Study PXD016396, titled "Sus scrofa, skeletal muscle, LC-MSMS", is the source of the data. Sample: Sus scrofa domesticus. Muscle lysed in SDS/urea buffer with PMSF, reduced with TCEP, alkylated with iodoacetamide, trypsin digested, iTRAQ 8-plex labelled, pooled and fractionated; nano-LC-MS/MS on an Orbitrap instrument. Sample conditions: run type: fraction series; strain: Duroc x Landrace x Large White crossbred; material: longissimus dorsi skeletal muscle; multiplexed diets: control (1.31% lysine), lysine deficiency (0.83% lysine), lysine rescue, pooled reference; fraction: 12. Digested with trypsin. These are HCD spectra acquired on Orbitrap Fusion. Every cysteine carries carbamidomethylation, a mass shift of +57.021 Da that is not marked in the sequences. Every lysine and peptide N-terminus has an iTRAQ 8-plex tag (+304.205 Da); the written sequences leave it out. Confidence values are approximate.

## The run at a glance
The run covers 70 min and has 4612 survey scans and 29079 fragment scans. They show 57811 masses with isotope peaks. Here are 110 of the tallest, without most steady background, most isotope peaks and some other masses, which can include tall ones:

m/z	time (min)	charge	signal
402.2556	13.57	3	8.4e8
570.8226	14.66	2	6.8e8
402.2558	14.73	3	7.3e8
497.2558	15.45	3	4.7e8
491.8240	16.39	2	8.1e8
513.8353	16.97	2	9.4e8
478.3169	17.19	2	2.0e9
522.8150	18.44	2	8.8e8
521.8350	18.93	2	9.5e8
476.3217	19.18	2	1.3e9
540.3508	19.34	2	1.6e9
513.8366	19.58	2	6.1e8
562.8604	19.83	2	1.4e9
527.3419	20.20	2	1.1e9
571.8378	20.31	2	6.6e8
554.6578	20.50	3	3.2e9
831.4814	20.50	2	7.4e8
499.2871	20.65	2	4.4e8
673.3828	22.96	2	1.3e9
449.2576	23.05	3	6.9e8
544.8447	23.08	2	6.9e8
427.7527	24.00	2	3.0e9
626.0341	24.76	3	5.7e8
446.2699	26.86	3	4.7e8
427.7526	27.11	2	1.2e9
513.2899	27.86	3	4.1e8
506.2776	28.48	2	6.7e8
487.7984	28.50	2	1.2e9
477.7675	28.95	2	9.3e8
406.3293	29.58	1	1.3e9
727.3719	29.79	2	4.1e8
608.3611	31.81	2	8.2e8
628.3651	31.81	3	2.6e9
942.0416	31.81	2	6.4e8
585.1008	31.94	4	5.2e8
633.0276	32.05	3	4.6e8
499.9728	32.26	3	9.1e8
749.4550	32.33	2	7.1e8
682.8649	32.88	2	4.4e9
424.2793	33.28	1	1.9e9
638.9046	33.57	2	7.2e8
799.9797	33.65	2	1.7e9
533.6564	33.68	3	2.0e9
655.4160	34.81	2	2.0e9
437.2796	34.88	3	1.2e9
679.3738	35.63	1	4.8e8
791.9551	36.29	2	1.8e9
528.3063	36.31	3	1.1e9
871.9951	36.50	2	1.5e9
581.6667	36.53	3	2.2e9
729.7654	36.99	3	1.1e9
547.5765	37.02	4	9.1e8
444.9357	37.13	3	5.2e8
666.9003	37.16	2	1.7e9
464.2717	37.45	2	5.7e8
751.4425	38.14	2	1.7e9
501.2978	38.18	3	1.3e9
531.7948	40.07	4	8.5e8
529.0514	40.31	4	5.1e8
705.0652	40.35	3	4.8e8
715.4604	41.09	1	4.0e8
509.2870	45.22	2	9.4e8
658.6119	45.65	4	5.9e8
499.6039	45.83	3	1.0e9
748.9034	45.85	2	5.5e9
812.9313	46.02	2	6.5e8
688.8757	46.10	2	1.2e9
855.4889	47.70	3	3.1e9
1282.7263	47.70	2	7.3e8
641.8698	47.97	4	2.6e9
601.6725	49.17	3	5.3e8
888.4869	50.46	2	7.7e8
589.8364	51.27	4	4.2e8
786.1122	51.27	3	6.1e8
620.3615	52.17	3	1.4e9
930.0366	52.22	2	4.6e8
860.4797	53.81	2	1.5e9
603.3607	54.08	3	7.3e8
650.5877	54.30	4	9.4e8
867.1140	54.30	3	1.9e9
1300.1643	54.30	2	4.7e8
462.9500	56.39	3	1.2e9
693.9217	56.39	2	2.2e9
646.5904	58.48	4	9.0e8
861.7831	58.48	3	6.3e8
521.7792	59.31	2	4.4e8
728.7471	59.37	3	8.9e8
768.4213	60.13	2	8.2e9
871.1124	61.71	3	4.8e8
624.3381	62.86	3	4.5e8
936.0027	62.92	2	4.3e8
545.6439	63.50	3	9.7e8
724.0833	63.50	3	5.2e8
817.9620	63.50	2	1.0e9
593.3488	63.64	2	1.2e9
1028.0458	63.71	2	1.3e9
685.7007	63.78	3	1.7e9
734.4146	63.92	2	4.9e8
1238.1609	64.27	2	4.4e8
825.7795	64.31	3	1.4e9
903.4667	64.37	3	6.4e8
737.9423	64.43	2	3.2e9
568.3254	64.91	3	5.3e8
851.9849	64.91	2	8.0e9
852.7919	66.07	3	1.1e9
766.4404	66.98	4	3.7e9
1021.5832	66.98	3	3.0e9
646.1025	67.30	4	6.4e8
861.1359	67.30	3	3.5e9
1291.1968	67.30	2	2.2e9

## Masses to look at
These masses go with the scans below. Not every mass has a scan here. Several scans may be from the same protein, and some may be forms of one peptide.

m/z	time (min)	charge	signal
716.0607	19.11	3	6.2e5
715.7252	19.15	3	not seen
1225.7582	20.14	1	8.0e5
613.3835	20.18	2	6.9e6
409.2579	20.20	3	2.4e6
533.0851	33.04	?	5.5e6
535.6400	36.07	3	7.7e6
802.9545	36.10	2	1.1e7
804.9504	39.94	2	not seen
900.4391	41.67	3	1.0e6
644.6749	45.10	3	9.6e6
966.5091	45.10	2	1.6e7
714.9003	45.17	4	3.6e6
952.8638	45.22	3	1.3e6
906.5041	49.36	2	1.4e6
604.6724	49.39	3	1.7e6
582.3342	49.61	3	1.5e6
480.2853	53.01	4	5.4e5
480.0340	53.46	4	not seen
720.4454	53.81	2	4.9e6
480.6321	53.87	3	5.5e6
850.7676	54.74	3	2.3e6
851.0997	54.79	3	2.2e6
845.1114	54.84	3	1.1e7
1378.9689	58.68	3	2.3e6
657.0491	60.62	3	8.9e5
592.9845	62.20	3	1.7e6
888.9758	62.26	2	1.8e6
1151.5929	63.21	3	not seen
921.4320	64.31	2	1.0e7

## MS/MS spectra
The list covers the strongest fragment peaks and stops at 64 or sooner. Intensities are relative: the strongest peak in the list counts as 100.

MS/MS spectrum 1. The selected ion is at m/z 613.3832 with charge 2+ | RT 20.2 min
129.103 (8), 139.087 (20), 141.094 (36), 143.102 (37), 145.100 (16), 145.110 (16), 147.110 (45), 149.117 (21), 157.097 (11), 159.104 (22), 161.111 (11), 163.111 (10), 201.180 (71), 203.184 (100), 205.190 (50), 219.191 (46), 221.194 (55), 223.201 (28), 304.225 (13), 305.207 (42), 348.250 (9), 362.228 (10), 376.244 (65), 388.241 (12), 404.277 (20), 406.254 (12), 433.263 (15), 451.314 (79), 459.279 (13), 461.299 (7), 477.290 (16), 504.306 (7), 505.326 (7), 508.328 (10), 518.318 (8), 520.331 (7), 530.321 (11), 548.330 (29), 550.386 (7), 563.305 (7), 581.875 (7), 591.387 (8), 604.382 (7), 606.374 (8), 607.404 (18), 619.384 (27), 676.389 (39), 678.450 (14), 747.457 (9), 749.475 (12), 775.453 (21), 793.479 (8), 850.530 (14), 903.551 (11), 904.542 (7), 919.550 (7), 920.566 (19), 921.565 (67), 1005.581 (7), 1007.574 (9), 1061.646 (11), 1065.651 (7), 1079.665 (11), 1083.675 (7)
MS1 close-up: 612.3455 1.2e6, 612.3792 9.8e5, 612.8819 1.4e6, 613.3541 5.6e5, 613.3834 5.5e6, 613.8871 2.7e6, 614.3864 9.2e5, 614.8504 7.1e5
Peak identities:
ion	m/z
y1	451.31
b1	376.24
b5	676.39
b3	548.33
b4	619.38
b6	775.45
y3	607.40
b2	477.29
y6	850.53
y4	678.45
b2-H2O	459.28
y5	749.48
b3-H2O	530.32
a6	747.46
a1	348.25
y2	550.39
a3	520.33
precursor-H2O^2	604.38
Leading candidate: ATAAGVK (99%)
Protein: Mitochondrial ribonuclease P catalytic subunit (PSMA6, A0A8D1B2F1)

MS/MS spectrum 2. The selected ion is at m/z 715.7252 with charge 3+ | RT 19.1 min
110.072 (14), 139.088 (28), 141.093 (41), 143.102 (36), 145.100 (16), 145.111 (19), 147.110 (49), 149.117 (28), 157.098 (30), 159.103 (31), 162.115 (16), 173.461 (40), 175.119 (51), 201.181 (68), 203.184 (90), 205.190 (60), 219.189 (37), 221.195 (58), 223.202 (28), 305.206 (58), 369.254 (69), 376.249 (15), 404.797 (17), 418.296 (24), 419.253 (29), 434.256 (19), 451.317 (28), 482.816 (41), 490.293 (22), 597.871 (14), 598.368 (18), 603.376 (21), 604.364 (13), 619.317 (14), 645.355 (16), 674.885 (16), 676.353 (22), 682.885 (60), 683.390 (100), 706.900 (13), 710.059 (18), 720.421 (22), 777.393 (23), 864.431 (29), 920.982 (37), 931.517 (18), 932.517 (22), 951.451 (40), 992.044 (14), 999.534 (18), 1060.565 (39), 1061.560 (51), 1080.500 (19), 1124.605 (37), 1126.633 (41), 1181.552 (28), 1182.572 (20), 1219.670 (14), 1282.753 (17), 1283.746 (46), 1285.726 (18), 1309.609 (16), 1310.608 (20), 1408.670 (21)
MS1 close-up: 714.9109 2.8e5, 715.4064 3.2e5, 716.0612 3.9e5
Peak identities:
ion	m/z
b1^2	369.25
y1	175.12
b3^2	482.82
y10	951.45
y9	864.43
y12	1181.55
y8	777.39
y14	1408.67
y13 M+1	1310.61
y11	1080.50
b5^2 M+1	598.37
precursor-NH3^3	710.06
y13	1309.61
y6	619.32
b5^2	597.87
Leading candidate: KVQTESSTGSVGSNR (99%)
Protein: Protein pelota homolog (PELO, A0A8D1MBS1)

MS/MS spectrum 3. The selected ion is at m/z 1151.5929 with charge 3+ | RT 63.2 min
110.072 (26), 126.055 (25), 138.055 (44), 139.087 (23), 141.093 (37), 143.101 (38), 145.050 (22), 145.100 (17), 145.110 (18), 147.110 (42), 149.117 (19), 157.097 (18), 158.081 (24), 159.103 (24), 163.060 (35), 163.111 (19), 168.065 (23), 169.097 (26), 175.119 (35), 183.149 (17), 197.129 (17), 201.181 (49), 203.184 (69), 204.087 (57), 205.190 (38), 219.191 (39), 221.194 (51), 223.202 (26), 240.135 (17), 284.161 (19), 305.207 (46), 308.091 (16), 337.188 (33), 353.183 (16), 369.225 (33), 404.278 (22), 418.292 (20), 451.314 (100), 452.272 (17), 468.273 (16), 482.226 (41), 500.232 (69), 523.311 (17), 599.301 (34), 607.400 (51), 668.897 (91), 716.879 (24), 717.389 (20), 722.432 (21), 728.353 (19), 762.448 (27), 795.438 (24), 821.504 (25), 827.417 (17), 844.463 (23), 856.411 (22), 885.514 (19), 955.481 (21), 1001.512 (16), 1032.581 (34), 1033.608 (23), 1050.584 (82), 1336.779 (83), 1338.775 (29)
Peak identities: nothing assigned
Leading candidate: unidentified

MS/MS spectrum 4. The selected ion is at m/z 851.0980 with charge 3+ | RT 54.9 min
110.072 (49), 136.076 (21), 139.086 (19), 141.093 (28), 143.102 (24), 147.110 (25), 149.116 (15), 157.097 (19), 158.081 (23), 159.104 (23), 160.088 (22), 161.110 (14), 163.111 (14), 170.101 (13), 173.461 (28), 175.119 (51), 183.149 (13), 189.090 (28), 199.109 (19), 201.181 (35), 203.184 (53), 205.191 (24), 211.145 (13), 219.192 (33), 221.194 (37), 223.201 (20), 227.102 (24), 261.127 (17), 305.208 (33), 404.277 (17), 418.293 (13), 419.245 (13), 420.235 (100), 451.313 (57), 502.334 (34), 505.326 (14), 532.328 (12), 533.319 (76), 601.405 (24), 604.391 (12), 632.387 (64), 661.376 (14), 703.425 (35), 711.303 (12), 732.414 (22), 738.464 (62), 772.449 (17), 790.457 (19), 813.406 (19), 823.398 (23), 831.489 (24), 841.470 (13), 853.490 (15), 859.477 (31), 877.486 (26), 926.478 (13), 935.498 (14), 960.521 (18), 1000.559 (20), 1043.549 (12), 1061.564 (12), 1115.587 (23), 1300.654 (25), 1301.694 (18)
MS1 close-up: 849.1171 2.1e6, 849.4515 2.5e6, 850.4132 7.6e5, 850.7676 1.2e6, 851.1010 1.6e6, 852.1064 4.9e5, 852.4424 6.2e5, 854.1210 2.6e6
Peak identities:
ion	m/z
b1	420.24
b2	533.32
b3	632.39
y6	738.46
y1	175.12
immonium H	110.07
b4	703.43
y4	502.33
b6-H2O	859.48
b6	877.49
y11	1300.65
y5	601.41
int PE	227.10
y9	1115.59
y8	1000.56
b5	790.46
int PE-CO	199.11
b5-H2O	772.45
y7	853.49
a2	505.33
a3	604.39
Leading candidate: DLVASSPEM[Oxidation]GQDFDHVTLLR via the M+1 peak (80%); alternatively DLVASSP[Oxidation]EMGQDFDHVTLLR via the M+1 peak (20%)
Protein: Spectrin beta chain (SPTB, A0A4X1UEV8)

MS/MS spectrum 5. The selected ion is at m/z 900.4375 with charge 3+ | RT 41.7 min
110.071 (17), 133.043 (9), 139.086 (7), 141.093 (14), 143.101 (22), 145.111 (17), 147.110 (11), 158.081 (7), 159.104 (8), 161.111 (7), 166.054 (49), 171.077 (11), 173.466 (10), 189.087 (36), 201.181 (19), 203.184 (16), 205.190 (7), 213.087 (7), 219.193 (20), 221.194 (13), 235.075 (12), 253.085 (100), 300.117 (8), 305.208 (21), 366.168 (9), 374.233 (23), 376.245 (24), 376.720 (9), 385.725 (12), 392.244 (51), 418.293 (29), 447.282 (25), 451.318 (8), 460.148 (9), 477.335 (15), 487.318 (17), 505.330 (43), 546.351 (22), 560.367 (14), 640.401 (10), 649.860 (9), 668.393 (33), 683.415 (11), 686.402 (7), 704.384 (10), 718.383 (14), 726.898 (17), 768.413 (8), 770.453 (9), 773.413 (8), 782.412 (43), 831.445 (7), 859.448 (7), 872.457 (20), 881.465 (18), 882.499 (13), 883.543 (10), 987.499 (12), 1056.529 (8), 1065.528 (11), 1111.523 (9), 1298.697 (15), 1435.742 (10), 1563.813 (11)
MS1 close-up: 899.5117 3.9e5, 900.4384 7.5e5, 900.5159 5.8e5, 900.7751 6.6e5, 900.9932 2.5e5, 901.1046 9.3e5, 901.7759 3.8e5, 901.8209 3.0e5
Peak identities:
ion	m/z
y2	253.09
y1	166.05
b11^2	782.41
y2-CH4SO	189.09
b1	418.29
b2	546.35
b13-H2O^2	872.46
b13^2	881.47
immonium H	110.07
b9	1298.70
b10^2	718.38
b15^2	987.50
b4^2	385.73
y2-H2O	235.08
b11	1563.81
b3	683.42
b5	883.54
b10	1435.74
b9^2	649.86
int PDSC	460.15
y3	366.17
immonium C(cam)	133.04
b4	770.45
b4-H2O^2	376.72
int PDS	300.12
b11-H2O^2	773.41
int PD	213.09
Leading candidate: IQHSITAQDHQPTPDSCIISM[Oxidation] (99%)
Protein: Nuclear transport factor 2 (NUTF2, A0A8D0IEK3)

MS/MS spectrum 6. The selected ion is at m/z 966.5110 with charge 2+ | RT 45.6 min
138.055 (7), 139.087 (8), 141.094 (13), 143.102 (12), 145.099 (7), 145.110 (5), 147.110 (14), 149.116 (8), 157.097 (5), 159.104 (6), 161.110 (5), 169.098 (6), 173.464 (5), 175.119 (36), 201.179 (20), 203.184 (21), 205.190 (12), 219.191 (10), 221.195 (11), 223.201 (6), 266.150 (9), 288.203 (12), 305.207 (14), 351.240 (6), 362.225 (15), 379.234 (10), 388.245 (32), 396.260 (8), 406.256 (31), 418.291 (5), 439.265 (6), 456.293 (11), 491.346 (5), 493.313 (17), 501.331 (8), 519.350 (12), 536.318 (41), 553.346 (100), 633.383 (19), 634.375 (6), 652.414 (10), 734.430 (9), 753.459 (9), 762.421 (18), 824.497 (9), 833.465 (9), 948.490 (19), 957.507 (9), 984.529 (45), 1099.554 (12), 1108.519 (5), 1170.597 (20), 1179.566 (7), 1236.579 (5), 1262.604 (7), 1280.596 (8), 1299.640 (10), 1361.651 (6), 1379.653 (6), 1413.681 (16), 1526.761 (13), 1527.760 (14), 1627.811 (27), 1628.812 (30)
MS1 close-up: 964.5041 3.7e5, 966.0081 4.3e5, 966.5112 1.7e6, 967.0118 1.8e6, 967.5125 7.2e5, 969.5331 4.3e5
Peak identities:
ion	m/z
y5	553.35
y9	984.53
y5-NH3	536.32
y1	175.12
b1	406.26
b13-NH3 M+1	1628.81
b13-NH3	1627.81
y11	1170.60
b6	948.49
b3	633.38
b4	762.42
y13	1413.68
y14 M+1	1527.76
y14	1526.76
y10	1099.55
y2	288.20
b2	519.35
y4	456.29
int PPAI	379.23
y12	1299.64
y6	652.41
precursor-H2O^2	957.51
int PPA	266.15
y7	753.46
b5	833.47
y8	824.50
a4	734.43
b9	1280.60
b2-H2O	501.33
b8	1179.57
b9-H2O	1262.60
int PA	169.10
b10-H2O	1361.65
b10	1379.65
y4-NH3	439.27
b7	1108.52
a2	491.35
Leading candidate: TLNEADCATVPPAIR (99%)
Protein: Succinate dehydrogenase [ubiquinone] flavoprotein subunit, mitochondrial (SDHA, Q0QF01)

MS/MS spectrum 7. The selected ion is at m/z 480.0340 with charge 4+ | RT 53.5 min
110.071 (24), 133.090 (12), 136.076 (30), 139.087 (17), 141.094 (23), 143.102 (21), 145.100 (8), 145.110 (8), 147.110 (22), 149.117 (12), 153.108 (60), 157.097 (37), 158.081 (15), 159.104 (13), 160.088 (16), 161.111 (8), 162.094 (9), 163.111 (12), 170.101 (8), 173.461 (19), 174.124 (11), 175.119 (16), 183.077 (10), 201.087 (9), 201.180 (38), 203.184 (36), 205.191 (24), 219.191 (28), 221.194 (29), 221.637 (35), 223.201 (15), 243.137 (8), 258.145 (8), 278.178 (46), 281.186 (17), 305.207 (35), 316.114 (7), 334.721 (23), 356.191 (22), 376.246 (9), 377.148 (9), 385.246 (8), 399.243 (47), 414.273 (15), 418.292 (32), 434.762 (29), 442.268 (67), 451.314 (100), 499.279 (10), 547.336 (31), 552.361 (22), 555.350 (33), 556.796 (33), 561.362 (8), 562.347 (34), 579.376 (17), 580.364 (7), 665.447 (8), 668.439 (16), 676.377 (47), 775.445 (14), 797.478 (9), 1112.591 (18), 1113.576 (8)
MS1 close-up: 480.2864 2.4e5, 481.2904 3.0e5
Peak identities:
ion	m/z
y1	451.31
b1	442.27
b4^2	399.24
b2^2	278.18
b1^2	221.64
y2-NH3	562.35
b7^2	556.80
b2	555.35
b5^2	434.76
immonium H	110.07
b3^2	334.72
b7	1112.59
y2	579.38
b3	668.44
a1	414.27
b6^2	499.28
b4	797.48
y2-H2O	561.36
int AED	316.11
Leading candidate: HLLEAEDLLQK (99%)
Protein: Spectrin beta chain (SPTB, A0A4X1UEV8)

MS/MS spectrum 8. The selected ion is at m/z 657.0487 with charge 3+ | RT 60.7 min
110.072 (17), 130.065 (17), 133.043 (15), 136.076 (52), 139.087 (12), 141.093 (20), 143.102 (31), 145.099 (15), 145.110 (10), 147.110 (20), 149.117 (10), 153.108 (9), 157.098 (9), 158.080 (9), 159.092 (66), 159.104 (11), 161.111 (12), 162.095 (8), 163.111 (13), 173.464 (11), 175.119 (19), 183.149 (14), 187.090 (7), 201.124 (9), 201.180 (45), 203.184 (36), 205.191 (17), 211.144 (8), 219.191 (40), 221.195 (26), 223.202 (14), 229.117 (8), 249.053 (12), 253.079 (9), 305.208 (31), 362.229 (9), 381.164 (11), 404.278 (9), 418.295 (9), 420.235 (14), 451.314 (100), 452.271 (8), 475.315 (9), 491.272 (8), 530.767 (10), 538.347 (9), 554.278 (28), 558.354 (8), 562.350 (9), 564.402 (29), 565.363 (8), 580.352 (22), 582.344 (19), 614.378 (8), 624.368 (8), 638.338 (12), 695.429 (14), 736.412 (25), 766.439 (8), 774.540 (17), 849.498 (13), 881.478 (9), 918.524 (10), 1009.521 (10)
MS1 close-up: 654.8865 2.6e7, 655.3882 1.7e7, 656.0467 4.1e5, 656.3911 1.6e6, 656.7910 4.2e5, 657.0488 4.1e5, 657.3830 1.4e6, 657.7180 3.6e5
Peak identities:
ion	m/z
y1	451.31
immonium W	159.09
y2	564.40
b4	736.41
a3	580.35
y4	774.54
immonium C(cam)	133.04
b5	849.50
b6	1009.52
Leading candidate: TTTQLCWPLLK (80%); alternatively anything else (20%)
Protein: Exportin-5 (A0A8D1AZF2), if the peptide is right

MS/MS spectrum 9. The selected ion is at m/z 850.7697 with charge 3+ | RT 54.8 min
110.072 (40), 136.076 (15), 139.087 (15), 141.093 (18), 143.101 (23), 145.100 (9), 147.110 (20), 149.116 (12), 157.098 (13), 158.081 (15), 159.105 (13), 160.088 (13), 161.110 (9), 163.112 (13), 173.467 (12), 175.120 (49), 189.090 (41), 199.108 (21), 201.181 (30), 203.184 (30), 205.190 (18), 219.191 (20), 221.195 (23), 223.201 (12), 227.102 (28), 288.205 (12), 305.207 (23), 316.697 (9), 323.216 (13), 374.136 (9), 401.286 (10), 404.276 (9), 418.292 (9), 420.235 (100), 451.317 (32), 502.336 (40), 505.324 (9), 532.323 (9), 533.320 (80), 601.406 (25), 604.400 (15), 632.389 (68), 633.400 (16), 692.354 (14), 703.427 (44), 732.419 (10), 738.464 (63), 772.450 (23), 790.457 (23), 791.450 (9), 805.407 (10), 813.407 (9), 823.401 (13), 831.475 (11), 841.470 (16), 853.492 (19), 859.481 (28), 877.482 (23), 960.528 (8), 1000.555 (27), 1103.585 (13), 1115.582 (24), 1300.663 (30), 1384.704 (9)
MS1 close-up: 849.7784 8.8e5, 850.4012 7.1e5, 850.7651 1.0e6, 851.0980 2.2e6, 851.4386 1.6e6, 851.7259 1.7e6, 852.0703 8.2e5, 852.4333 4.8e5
Peak identities:
ion	m/z
b1	420.24
b2	533.32
b3	632.39
y6	738.46
y1	175.12
b4	703.43
y4	502.34
immonium H	110.07
y11	1300.66
b6-H2O	859.48
int PE	227.10
y8	1000.56
y5	601.41
y9	1115.58
b6	877.48
b5-H2O	772.45
b5	790.46
int PE-CO	199.11
y7	853.49
a3	604.40
b8	1103.59
y2	288.21
y3	401.29
int PEM[Oxidation]	374.14
a2	505.32
Leading candidate: DLVASSPEM[Oxidation]GQDFDHVTLLR (90%)
Protein: Spectrin beta chain (SPTB, A0A4X1UEV8)

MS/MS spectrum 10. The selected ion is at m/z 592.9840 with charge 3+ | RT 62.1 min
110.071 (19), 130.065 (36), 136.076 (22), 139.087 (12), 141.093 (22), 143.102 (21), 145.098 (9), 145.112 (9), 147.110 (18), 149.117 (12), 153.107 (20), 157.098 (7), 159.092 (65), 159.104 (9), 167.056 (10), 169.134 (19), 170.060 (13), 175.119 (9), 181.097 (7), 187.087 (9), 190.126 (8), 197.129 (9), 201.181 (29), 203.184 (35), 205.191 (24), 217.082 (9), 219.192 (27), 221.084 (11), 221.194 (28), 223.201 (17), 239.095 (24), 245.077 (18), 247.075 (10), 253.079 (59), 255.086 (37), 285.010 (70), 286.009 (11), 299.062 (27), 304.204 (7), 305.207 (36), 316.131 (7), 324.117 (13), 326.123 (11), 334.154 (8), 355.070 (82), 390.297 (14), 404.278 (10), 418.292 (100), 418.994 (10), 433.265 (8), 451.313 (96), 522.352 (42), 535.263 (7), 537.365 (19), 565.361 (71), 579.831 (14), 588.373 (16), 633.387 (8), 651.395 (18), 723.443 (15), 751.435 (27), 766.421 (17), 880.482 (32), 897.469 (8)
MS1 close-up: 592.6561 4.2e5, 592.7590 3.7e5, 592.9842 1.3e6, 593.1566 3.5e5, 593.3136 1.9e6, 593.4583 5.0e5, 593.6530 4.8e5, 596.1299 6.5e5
Peak identities:
ion	m/z
b1	418.29
y1	451.31
b2	565.36
immonium W	159.09
y2	522.35
b4	880.48
b3	751.44
a2	537.37
y3	651.40
y4	766.42
a3	723.44
a1	390.30
y3-H2O	633.39
y5	897.47
Leading candidate: LFWEMDEAK (99%)
Protein: Spectrin beta chain (SPTB, A0A4X1UEV8)

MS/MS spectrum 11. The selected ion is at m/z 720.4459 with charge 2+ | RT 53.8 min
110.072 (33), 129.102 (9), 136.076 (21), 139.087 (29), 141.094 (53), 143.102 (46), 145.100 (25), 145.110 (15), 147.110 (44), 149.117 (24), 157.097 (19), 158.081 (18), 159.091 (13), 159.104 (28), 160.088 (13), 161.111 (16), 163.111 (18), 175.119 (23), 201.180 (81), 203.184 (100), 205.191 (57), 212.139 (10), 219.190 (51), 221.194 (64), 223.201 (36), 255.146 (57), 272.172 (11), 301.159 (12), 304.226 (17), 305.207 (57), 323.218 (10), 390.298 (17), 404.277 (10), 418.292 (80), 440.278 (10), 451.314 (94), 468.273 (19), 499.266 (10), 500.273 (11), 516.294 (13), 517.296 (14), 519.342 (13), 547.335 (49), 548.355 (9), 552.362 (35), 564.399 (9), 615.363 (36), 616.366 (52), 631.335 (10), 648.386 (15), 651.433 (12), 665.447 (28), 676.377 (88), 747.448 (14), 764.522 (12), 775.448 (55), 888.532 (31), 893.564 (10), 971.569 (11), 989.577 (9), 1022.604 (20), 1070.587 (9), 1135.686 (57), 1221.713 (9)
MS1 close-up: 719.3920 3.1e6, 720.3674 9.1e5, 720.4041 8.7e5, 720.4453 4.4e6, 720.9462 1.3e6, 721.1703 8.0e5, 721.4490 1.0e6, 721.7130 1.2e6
Peak identities:
ion	m/z
y1	451.31
b3	676.38
b1	418.29
b4	775.45
b2	547.34
y2	552.36
b5	888.53
y3	665.45
y6	1022.60
a1	390.30
a3	648.39
a4	747.45
a2	519.34
y4	764.52
b6-H2O	971.57
y5	893.56
b6	989.58
Leading candidate: LEEVLTK (99%)
Protein: Glutathione S-transferase omega-1 (GSTO1, Q9N1F5)

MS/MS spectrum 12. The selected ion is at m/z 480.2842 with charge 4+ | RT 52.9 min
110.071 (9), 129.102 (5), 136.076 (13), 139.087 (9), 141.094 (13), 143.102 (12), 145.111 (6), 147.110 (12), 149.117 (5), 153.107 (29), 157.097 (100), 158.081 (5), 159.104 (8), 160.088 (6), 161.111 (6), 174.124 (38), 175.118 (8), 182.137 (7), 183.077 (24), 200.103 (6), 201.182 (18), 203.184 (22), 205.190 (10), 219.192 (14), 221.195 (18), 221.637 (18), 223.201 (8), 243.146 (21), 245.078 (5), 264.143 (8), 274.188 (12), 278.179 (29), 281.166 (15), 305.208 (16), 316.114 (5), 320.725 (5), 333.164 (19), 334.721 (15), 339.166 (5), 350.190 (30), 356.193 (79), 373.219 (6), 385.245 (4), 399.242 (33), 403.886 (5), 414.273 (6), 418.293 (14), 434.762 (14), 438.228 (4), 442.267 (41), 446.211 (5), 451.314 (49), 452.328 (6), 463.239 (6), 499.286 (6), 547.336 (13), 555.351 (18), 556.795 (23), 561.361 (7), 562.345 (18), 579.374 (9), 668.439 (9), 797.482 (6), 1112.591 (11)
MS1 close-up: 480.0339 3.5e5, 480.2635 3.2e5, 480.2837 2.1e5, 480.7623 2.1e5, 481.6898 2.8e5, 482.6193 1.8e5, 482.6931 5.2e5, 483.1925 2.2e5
Peak identities:
ion	m/z
y1	451.31
b1	442.27
b4^2	399.24
b2^2	278.18
b7^2	556.80
y2-NH3	562.35
b2	555.35
b1^2	221.64
b3^2	334.72
b5^2	434.76
b7	1112.59
immonium H	110.07
b3	668.44
y2	579.37
y2-H2O	561.36
b4	797.48
a1	414.27
b6^2	499.29
int AED	316.11
Leading candidate: HLLEAEDLLQK via the M+1 peak (99%)
Protein: Spectrin beta chain (SPTB, A0A4X1UEV8)

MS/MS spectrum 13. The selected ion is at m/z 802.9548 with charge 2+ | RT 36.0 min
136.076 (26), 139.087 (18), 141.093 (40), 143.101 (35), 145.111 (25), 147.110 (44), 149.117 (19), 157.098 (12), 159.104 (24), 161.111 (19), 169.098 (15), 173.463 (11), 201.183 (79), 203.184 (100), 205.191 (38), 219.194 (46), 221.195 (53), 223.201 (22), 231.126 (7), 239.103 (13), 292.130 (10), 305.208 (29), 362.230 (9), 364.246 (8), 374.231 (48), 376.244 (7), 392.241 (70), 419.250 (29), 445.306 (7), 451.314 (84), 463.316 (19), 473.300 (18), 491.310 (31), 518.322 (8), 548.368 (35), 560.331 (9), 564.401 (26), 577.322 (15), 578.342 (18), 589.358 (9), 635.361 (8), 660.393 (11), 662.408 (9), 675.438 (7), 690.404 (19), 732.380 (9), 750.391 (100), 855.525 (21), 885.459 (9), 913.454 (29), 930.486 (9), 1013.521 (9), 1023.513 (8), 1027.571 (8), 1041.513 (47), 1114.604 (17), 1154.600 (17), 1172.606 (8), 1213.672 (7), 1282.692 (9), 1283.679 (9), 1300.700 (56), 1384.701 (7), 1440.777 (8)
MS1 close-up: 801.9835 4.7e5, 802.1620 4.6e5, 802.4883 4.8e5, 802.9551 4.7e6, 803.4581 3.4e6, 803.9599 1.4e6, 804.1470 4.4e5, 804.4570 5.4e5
Peak identities:
ion	m/z
b5	750.39
y1	451.31
b1	392.24
b7	1041.51
b2	491.31
b6	913.45
immonium Y	136.08
y2	564.40
y4	855.53
a2	463.32
b2-H2O	473.30
b3	578.34
b8	1154.60
y7	1114.60
b5-H2O	732.38
a7	1013.52
b3-H2O	560.33
a6	885.46
b4	635.36
b7-H2O	1023.51
a1	364.25
y6	1027.57
y8	1213.67
y3-NH3	675.44
Leading candidate: SVSGDYQLK (99%)
Protein: Serpin A3-8 (LOC396685, A0A4X1SFV1)

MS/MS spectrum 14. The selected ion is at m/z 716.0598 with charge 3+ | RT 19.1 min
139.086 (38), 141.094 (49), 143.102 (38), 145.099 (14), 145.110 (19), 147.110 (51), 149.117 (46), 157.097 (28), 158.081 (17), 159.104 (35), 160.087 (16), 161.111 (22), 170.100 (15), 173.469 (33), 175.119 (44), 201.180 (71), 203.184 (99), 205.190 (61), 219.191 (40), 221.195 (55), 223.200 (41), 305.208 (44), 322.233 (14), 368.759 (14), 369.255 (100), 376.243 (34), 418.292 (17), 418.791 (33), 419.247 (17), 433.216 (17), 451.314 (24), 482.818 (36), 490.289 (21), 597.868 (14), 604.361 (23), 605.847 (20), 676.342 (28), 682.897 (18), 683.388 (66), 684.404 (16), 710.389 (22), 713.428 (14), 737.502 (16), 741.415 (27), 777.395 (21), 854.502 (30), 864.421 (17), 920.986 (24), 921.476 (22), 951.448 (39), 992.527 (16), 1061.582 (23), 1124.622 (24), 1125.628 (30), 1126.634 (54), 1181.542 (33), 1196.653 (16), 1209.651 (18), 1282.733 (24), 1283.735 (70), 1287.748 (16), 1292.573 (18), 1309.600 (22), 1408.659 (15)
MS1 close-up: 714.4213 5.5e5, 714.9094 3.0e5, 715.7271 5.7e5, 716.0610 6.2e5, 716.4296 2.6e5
Peak identities:
ion	m/z
b1^2	369.26
y1	175.12
y10	951.45
b3^2	482.82
y12	1181.54
b2^2	418.79
y7	676.34
y13	1309.60
y8	777.40
y13-NH3	1292.57
y4	433.22
y9	864.42
b1	737.50
y14	1408.66
b5^2	597.87
Leading candidate: KVQTESSTGSVGSNR via the M+1 peak (99%)
Protein: Protein pelota homolog (PELO, A0A8D1MBS1)

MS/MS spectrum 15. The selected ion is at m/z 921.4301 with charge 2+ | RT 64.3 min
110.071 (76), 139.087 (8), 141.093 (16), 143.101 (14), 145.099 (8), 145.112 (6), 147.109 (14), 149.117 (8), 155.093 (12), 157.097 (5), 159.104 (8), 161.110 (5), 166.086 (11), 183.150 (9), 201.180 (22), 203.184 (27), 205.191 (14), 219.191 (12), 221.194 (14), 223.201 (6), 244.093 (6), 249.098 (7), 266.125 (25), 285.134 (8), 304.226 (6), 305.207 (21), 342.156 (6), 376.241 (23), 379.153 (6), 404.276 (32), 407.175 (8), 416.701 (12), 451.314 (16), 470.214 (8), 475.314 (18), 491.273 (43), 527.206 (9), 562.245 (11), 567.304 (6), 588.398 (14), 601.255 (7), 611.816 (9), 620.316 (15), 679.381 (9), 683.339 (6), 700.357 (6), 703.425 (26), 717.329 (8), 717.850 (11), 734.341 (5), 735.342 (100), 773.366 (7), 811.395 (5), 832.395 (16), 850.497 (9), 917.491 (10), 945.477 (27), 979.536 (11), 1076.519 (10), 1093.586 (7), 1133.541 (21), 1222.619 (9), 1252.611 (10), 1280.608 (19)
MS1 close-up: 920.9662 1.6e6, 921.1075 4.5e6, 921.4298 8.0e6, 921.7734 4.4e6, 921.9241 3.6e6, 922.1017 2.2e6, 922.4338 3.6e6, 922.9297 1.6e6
Peak identities:
ion	m/z
b4	735.34
immonium H	110.07
b2	491.27
b6	945.48
b8	1133.54
b9	1280.61
b5	832.40
b3	620.32
y4	562.25
y1	166.09
a9	1252.61
b7	1076.52
y3-H2O	407.18
int GFHQ	470.21
b4-H2O	717.33
b11^2	773.37
int GFH	342.16
Leading candidate: ADEDPIMGFHQMF (99%)
Protein: Nuclear transport factor 2 (NUTF2, A0A8D0IEK3)

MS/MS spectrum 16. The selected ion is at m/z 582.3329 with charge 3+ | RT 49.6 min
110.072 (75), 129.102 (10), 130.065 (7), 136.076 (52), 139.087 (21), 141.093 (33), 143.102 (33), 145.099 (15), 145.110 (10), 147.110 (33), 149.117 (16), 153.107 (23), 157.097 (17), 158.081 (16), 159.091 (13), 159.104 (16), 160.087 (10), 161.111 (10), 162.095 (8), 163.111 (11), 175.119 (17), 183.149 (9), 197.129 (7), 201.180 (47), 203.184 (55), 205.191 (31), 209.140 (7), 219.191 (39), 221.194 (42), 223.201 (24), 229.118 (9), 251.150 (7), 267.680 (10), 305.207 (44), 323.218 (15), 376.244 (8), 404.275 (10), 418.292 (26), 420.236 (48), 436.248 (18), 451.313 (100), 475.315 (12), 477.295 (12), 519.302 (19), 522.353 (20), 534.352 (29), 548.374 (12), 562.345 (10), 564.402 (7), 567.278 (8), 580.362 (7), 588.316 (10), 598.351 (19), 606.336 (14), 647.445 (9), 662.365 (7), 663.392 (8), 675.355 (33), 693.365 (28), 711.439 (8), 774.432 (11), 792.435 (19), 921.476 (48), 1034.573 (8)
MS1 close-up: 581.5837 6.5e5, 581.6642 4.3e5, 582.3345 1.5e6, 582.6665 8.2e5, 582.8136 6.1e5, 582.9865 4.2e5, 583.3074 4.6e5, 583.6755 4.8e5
Peak identities:
ion	m/z
y1	451.31
b1	420.24
b6	921.48
b4-H2O	675.36
y2-CH4SO	534.35
b4	693.37
b5	792.44
y2	598.35
b2	519.30
b3	606.34
y5^2	477.30
b5-H2O	774.43
b3-H2O	588.32
y9^2	663.39
y3	711.44
b7	1034.57
Leading candidate: DVSSVELLM[Oxidation]K (99%)
Protein: Spectrin beta chain (SPTB, A0A4X1UEV8)

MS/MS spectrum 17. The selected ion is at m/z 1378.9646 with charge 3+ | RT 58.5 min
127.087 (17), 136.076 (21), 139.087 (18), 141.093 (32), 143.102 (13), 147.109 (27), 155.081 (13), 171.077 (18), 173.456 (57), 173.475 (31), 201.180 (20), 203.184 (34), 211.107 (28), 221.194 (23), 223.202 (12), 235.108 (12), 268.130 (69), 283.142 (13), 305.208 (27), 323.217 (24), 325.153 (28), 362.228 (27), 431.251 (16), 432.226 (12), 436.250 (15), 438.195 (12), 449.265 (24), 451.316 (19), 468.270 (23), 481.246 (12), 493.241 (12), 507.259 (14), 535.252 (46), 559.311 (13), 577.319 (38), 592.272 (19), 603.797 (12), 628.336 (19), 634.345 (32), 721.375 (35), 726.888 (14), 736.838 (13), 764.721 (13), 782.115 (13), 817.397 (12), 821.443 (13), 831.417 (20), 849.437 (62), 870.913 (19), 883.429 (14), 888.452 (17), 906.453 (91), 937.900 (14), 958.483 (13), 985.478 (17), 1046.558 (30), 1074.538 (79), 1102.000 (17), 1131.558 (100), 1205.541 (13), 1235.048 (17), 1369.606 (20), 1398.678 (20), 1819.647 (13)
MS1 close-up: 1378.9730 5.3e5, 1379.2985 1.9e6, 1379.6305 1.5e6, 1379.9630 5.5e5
Peak identities:
ion	m/z
b18-H2O^2	1235.05
b1	436.25
Leading candidate: MWSCRLSRFHCDGEMAASISSPVSFQVQSPCGR (25%); alternatively GSDWLGDQDAIHYMTEQAPASVVELEN[Deamidated]YGM[Oxidation]PFSR (5%); alternatively GSDWLGDQDAIHYMTEQAPASVVELENYGM[Oxidation]PFSR via the M+1 peak (5%); alternatively GSDWLGDQDAIHYM[Oxidation]TEQAPASVVELENYGMPFSR via the M+1 peak (5%); alternatively anything else (60%)

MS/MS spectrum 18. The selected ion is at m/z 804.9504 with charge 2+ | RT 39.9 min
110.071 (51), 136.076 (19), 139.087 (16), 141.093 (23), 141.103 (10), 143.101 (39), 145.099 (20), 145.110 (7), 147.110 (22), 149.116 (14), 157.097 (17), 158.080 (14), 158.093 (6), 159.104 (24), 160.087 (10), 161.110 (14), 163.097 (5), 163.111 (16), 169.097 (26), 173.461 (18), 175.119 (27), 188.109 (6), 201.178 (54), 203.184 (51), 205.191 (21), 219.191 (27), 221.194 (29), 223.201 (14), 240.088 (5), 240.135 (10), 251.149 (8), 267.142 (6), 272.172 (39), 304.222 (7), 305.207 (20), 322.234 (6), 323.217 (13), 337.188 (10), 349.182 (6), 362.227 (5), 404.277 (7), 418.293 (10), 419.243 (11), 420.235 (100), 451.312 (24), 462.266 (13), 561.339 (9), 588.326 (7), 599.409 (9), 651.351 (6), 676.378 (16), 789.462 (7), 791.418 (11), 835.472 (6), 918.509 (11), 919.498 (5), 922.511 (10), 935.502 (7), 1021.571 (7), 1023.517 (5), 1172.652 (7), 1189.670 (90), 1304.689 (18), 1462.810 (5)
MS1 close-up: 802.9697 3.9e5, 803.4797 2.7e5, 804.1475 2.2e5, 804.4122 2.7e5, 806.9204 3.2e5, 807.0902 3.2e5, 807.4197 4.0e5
Peak identities:
ion	m/z
b1	420.24
y11	1189.67
immonium H	110.07
y2	272.17
y1	175.12
y8	922.51
b3	588.33
y11-NH3	1172.65
y9	1021.57
y5	651.35
y1-NH3	158.09
y7	835.47
Leading candidate: DPAVSALHIEPR (99%)
Protein: Glutathione S-transferase omega-1 (GSTO1, Q9N1F5)

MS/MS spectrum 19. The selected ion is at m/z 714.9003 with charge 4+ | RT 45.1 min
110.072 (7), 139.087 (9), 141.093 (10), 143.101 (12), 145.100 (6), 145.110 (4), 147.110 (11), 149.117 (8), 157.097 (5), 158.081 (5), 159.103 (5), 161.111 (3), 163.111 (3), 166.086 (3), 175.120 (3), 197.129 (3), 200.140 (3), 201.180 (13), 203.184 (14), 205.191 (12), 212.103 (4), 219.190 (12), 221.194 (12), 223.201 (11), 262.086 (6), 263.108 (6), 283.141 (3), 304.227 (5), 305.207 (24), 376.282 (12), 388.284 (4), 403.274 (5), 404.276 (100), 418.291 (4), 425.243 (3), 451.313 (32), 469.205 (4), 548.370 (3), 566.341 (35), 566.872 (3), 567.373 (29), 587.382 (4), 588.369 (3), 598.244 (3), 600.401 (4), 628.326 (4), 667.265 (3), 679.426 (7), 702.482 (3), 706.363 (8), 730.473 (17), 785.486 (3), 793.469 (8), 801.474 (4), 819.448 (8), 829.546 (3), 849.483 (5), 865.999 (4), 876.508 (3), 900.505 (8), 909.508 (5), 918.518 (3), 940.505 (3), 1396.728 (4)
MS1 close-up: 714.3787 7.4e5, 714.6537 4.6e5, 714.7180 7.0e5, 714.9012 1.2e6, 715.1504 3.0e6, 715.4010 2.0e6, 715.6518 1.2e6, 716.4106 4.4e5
Peak identities:
ion	m/z
b1	404.28
y2	566.34
y1	451.31
b5^2	567.37
int PSIK	730.47
a1	376.28
y4	793.47
b12-H2O^2	900.51
y3	679.43
int M[Oxidation]N	262.09
b12^2	909.51
int PN	212.10
y8^2	628.33
int PNAGE	469.21
b11^2	866.00
b10^2	801.47
y5-CH4SO	876.51
y5	940.51
int PNA	283.14
int PNAGEE	598.24
b3	588.37
Leading candidate: VPSIKPNAGEESVM[Oxidation]NLDK (99%)
Protein: Succinate dehydrogenase [ubiquinone] flavoprotein subunit, mitochondrial (SDHA, Q0QF01)

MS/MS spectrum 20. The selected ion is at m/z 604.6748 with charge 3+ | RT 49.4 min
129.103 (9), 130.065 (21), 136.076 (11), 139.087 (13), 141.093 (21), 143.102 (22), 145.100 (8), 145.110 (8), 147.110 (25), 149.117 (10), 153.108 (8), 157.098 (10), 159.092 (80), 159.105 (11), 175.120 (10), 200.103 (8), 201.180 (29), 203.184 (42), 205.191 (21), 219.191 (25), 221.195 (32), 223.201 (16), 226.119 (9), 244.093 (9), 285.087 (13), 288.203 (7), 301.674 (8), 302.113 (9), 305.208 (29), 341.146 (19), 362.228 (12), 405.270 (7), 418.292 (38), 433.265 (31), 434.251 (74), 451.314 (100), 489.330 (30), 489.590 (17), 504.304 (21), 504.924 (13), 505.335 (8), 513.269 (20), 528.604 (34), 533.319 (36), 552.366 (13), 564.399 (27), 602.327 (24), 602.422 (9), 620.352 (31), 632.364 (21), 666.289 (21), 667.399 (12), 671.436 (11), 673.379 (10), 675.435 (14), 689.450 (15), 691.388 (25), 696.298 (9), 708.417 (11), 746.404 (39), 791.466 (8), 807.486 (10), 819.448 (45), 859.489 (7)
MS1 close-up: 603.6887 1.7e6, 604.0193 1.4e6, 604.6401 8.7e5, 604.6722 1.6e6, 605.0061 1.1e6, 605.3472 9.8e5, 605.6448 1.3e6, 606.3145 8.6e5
Peak identities:
ion	m/z
y1	451.31
immonium W	159.09
b1	434.25
b5	819.45
b2	533.32
b3	620.35
y2	564.40
b4	691.39
y3-NH3	675.44
b4-H2O	673.38
y4	807.49
Leading candidate: EVSAQWDQLK (99%)
Protein: Spectrin beta chain (SPTB, A0A4X1UEV8)

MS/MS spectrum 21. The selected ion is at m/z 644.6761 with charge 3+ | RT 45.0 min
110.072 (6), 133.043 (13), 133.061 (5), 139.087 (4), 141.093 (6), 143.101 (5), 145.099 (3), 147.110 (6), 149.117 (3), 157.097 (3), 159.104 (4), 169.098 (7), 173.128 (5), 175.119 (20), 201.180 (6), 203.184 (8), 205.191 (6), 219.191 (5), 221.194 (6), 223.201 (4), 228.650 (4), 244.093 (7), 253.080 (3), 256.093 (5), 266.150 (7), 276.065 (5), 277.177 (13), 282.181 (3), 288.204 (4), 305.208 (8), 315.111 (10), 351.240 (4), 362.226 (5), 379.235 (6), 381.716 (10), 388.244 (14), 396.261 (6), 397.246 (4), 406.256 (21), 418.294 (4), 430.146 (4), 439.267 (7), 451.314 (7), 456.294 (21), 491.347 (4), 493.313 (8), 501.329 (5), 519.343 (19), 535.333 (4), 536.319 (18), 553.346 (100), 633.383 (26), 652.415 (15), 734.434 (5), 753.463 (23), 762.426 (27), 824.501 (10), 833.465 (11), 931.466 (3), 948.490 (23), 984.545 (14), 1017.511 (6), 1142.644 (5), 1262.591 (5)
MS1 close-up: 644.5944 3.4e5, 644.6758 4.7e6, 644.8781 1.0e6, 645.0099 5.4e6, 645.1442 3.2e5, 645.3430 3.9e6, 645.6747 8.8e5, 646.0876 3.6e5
The same neutral mass as scan 6, at another charge. Shared peaks include scan 6's b6, y1, y2, y4, y5, y6, y7 and y8.
Peak identities:
ion	m/z
y5	553.35
b4	762.43
b3	633.38
b6	948.49
y7	753.46
b1	406.26
y4	456.29
y1	175.12
b2	519.34
y5-NH3	536.32
y6	652.42
y5^2	277.18
immonium C(cam)	133.04
b5	833.47
y8	824.50
y4-NH3	439.27
int PPA	266.15
int NE	244.09
int PA	169.10
int PPAI	379.24
b2-H2O	501.33
a4	734.43
int DC	276.07
b9-H2O	1262.59
y2	288.20
y4^2	228.65
a2	491.35
int PAI	282.18
b6-NH3	931.47
Leading candidate: TLNEADCATVPPAIR (99%)
Protein: Succinate dehydrogenase [ubiquinone] flavoprotein subunit, mitochondrial (SDHA, Q0QF01)

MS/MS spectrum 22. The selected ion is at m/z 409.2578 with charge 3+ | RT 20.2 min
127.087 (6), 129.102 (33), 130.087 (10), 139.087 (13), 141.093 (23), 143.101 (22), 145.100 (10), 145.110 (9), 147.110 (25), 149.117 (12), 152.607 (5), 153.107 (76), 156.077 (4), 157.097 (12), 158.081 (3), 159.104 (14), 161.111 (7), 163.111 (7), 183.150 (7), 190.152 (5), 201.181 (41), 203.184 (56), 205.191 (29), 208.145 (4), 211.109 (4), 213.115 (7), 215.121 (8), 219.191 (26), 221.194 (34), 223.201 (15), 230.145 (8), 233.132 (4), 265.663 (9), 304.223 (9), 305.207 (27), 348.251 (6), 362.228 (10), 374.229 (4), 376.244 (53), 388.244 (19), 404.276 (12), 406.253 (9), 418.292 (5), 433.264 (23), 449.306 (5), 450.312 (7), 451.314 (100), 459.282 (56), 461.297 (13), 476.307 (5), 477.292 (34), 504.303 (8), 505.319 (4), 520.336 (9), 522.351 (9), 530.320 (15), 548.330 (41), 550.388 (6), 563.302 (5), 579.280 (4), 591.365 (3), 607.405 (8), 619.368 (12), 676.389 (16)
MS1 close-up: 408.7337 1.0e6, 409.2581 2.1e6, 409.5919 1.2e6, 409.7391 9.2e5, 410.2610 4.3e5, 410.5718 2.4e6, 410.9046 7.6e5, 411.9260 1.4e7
The same neutral mass as scan 1, at another charge and at about the same time. The peaks in common include that scan's b1, b2, b3, b5, y1, y2 and y3.
Peak identities:
ion	m/z
y1	451.31
b2-H2O	459.28
b1	376.24
b3	548.33
b2	477.29
b5	676.39
b3-H2O	530.32
b4	619.37
a3	520.34
y3	607.41
a1	348.25
y2	550.39
a2	449.31
Leading candidate: ATAAGVK (99%)
Protein: Mitochondrial ribonuclease P catalytic subunit (PSMA6, A0A8D1B2F1)

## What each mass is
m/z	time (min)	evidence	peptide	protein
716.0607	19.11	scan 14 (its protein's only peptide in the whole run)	KVQTESSTGSVGSNR via the M+1 peak	PELO (rests on one peptide)
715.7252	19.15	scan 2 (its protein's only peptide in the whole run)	KVQTESSTGSVGSNR	PELO (rests on one peptide)
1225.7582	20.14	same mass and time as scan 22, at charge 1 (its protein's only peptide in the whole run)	ATAAGVK	PSMA6 (rests on one peptide)
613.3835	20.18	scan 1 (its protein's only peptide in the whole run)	ATAAGVK	PSMA6 (rests on one peptide)
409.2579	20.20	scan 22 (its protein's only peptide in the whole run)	ATAAGVK	PSMA6 (rests on one peptide)
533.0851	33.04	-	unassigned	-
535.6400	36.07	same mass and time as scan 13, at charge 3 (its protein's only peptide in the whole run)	SVSGDYQLK	Serpin A3-8 (A0A4X1SFV1) (rests on one peptide)
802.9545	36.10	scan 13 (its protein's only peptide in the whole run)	SVSGDYQLK	Serpin A3-8 (A0A4X1SFV1) (rests on one peptide)
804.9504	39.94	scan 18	DPAVSALHIEPR	GSTO1
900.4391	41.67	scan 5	IQHSITAQDHQPTPDSCIISM[Oxidation]	NUTF2
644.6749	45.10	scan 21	TLNEADCATVPPAIR	SDHA
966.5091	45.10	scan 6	TLNEADCATVPPAIR	SDHA
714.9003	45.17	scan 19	VPSIKPNAGEESVM[Oxidation]NLDK	SDHA
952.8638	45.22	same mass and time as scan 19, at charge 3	VPSIKPNAGEESVM[Oxidation]NLDK	SDHA
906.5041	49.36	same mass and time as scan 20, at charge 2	EVSAQWDQLK	SPTB
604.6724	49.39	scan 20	EVSAQWDQLK	SPTB
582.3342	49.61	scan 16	DVSSVELLM[Oxidation]K	SPTB
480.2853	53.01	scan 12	HLLEAEDLLQK via the M+1 peak	SPTB
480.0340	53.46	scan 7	HLLEAEDLLQK	SPTB
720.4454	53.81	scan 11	LEEVLTK	GSTO1
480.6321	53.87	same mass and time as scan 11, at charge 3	LEEVLTK	GSTO1
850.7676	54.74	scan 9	DLVASSPEM[Oxidation]GQDFDHVTLLR	SPTB
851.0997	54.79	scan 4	DLVASSPEM[Oxidation]GQDFDHVTLLR via the M+1 peak (site uncertain)	SPTB
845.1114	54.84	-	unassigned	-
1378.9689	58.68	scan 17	MWSCRLSRFHCDGEMAASISSPVSFQVQSPCGR (only a guess)	-
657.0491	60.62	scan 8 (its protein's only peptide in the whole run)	TTTQLCWPLLK (uncertain)	Exportin-5 (A0A8D1AZF2), if the peptide is right (rests on one peptide)
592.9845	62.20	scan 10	LFWEMDEAK	SPTB
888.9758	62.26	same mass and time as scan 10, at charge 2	LFWEMDEAK	SPTB
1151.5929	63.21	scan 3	unassigned	-
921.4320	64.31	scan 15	ADEDPIMGFHQMF	NUTF2

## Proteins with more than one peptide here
- Scans 4, 7, 9, 10, 12, 16 and 20: 5 peptides of Spectrin beta chain (SPTB, A0A4X1UEV8). These scans cover residues 653-663, 736-744, 814-823, 1814-1833 and 2038-2047 of its 2434 residues.
- Scans 5 and 15: 2 peptides of Nuclear transport factor 2 (NUTF2, A0A8D0IEK3). These scans cover residues 64-84 and 91-103 of its 127 residues.
- Scans 6, 19 and 21: 2 peptides of Succinate dehydrogenase [ubiquinone] flavoprotein subunit, mitochondrial (SDHA, Q0QF01). These scans cover residues 481-498 and 648-662 of its 664 residues.
- Scans 11 and 18: 2 peptides of Glutathione S-transferase omega-1 (GSTO1, Q9N1F5). These scans cover residues 153-159 and 209-220 of its 241 residues.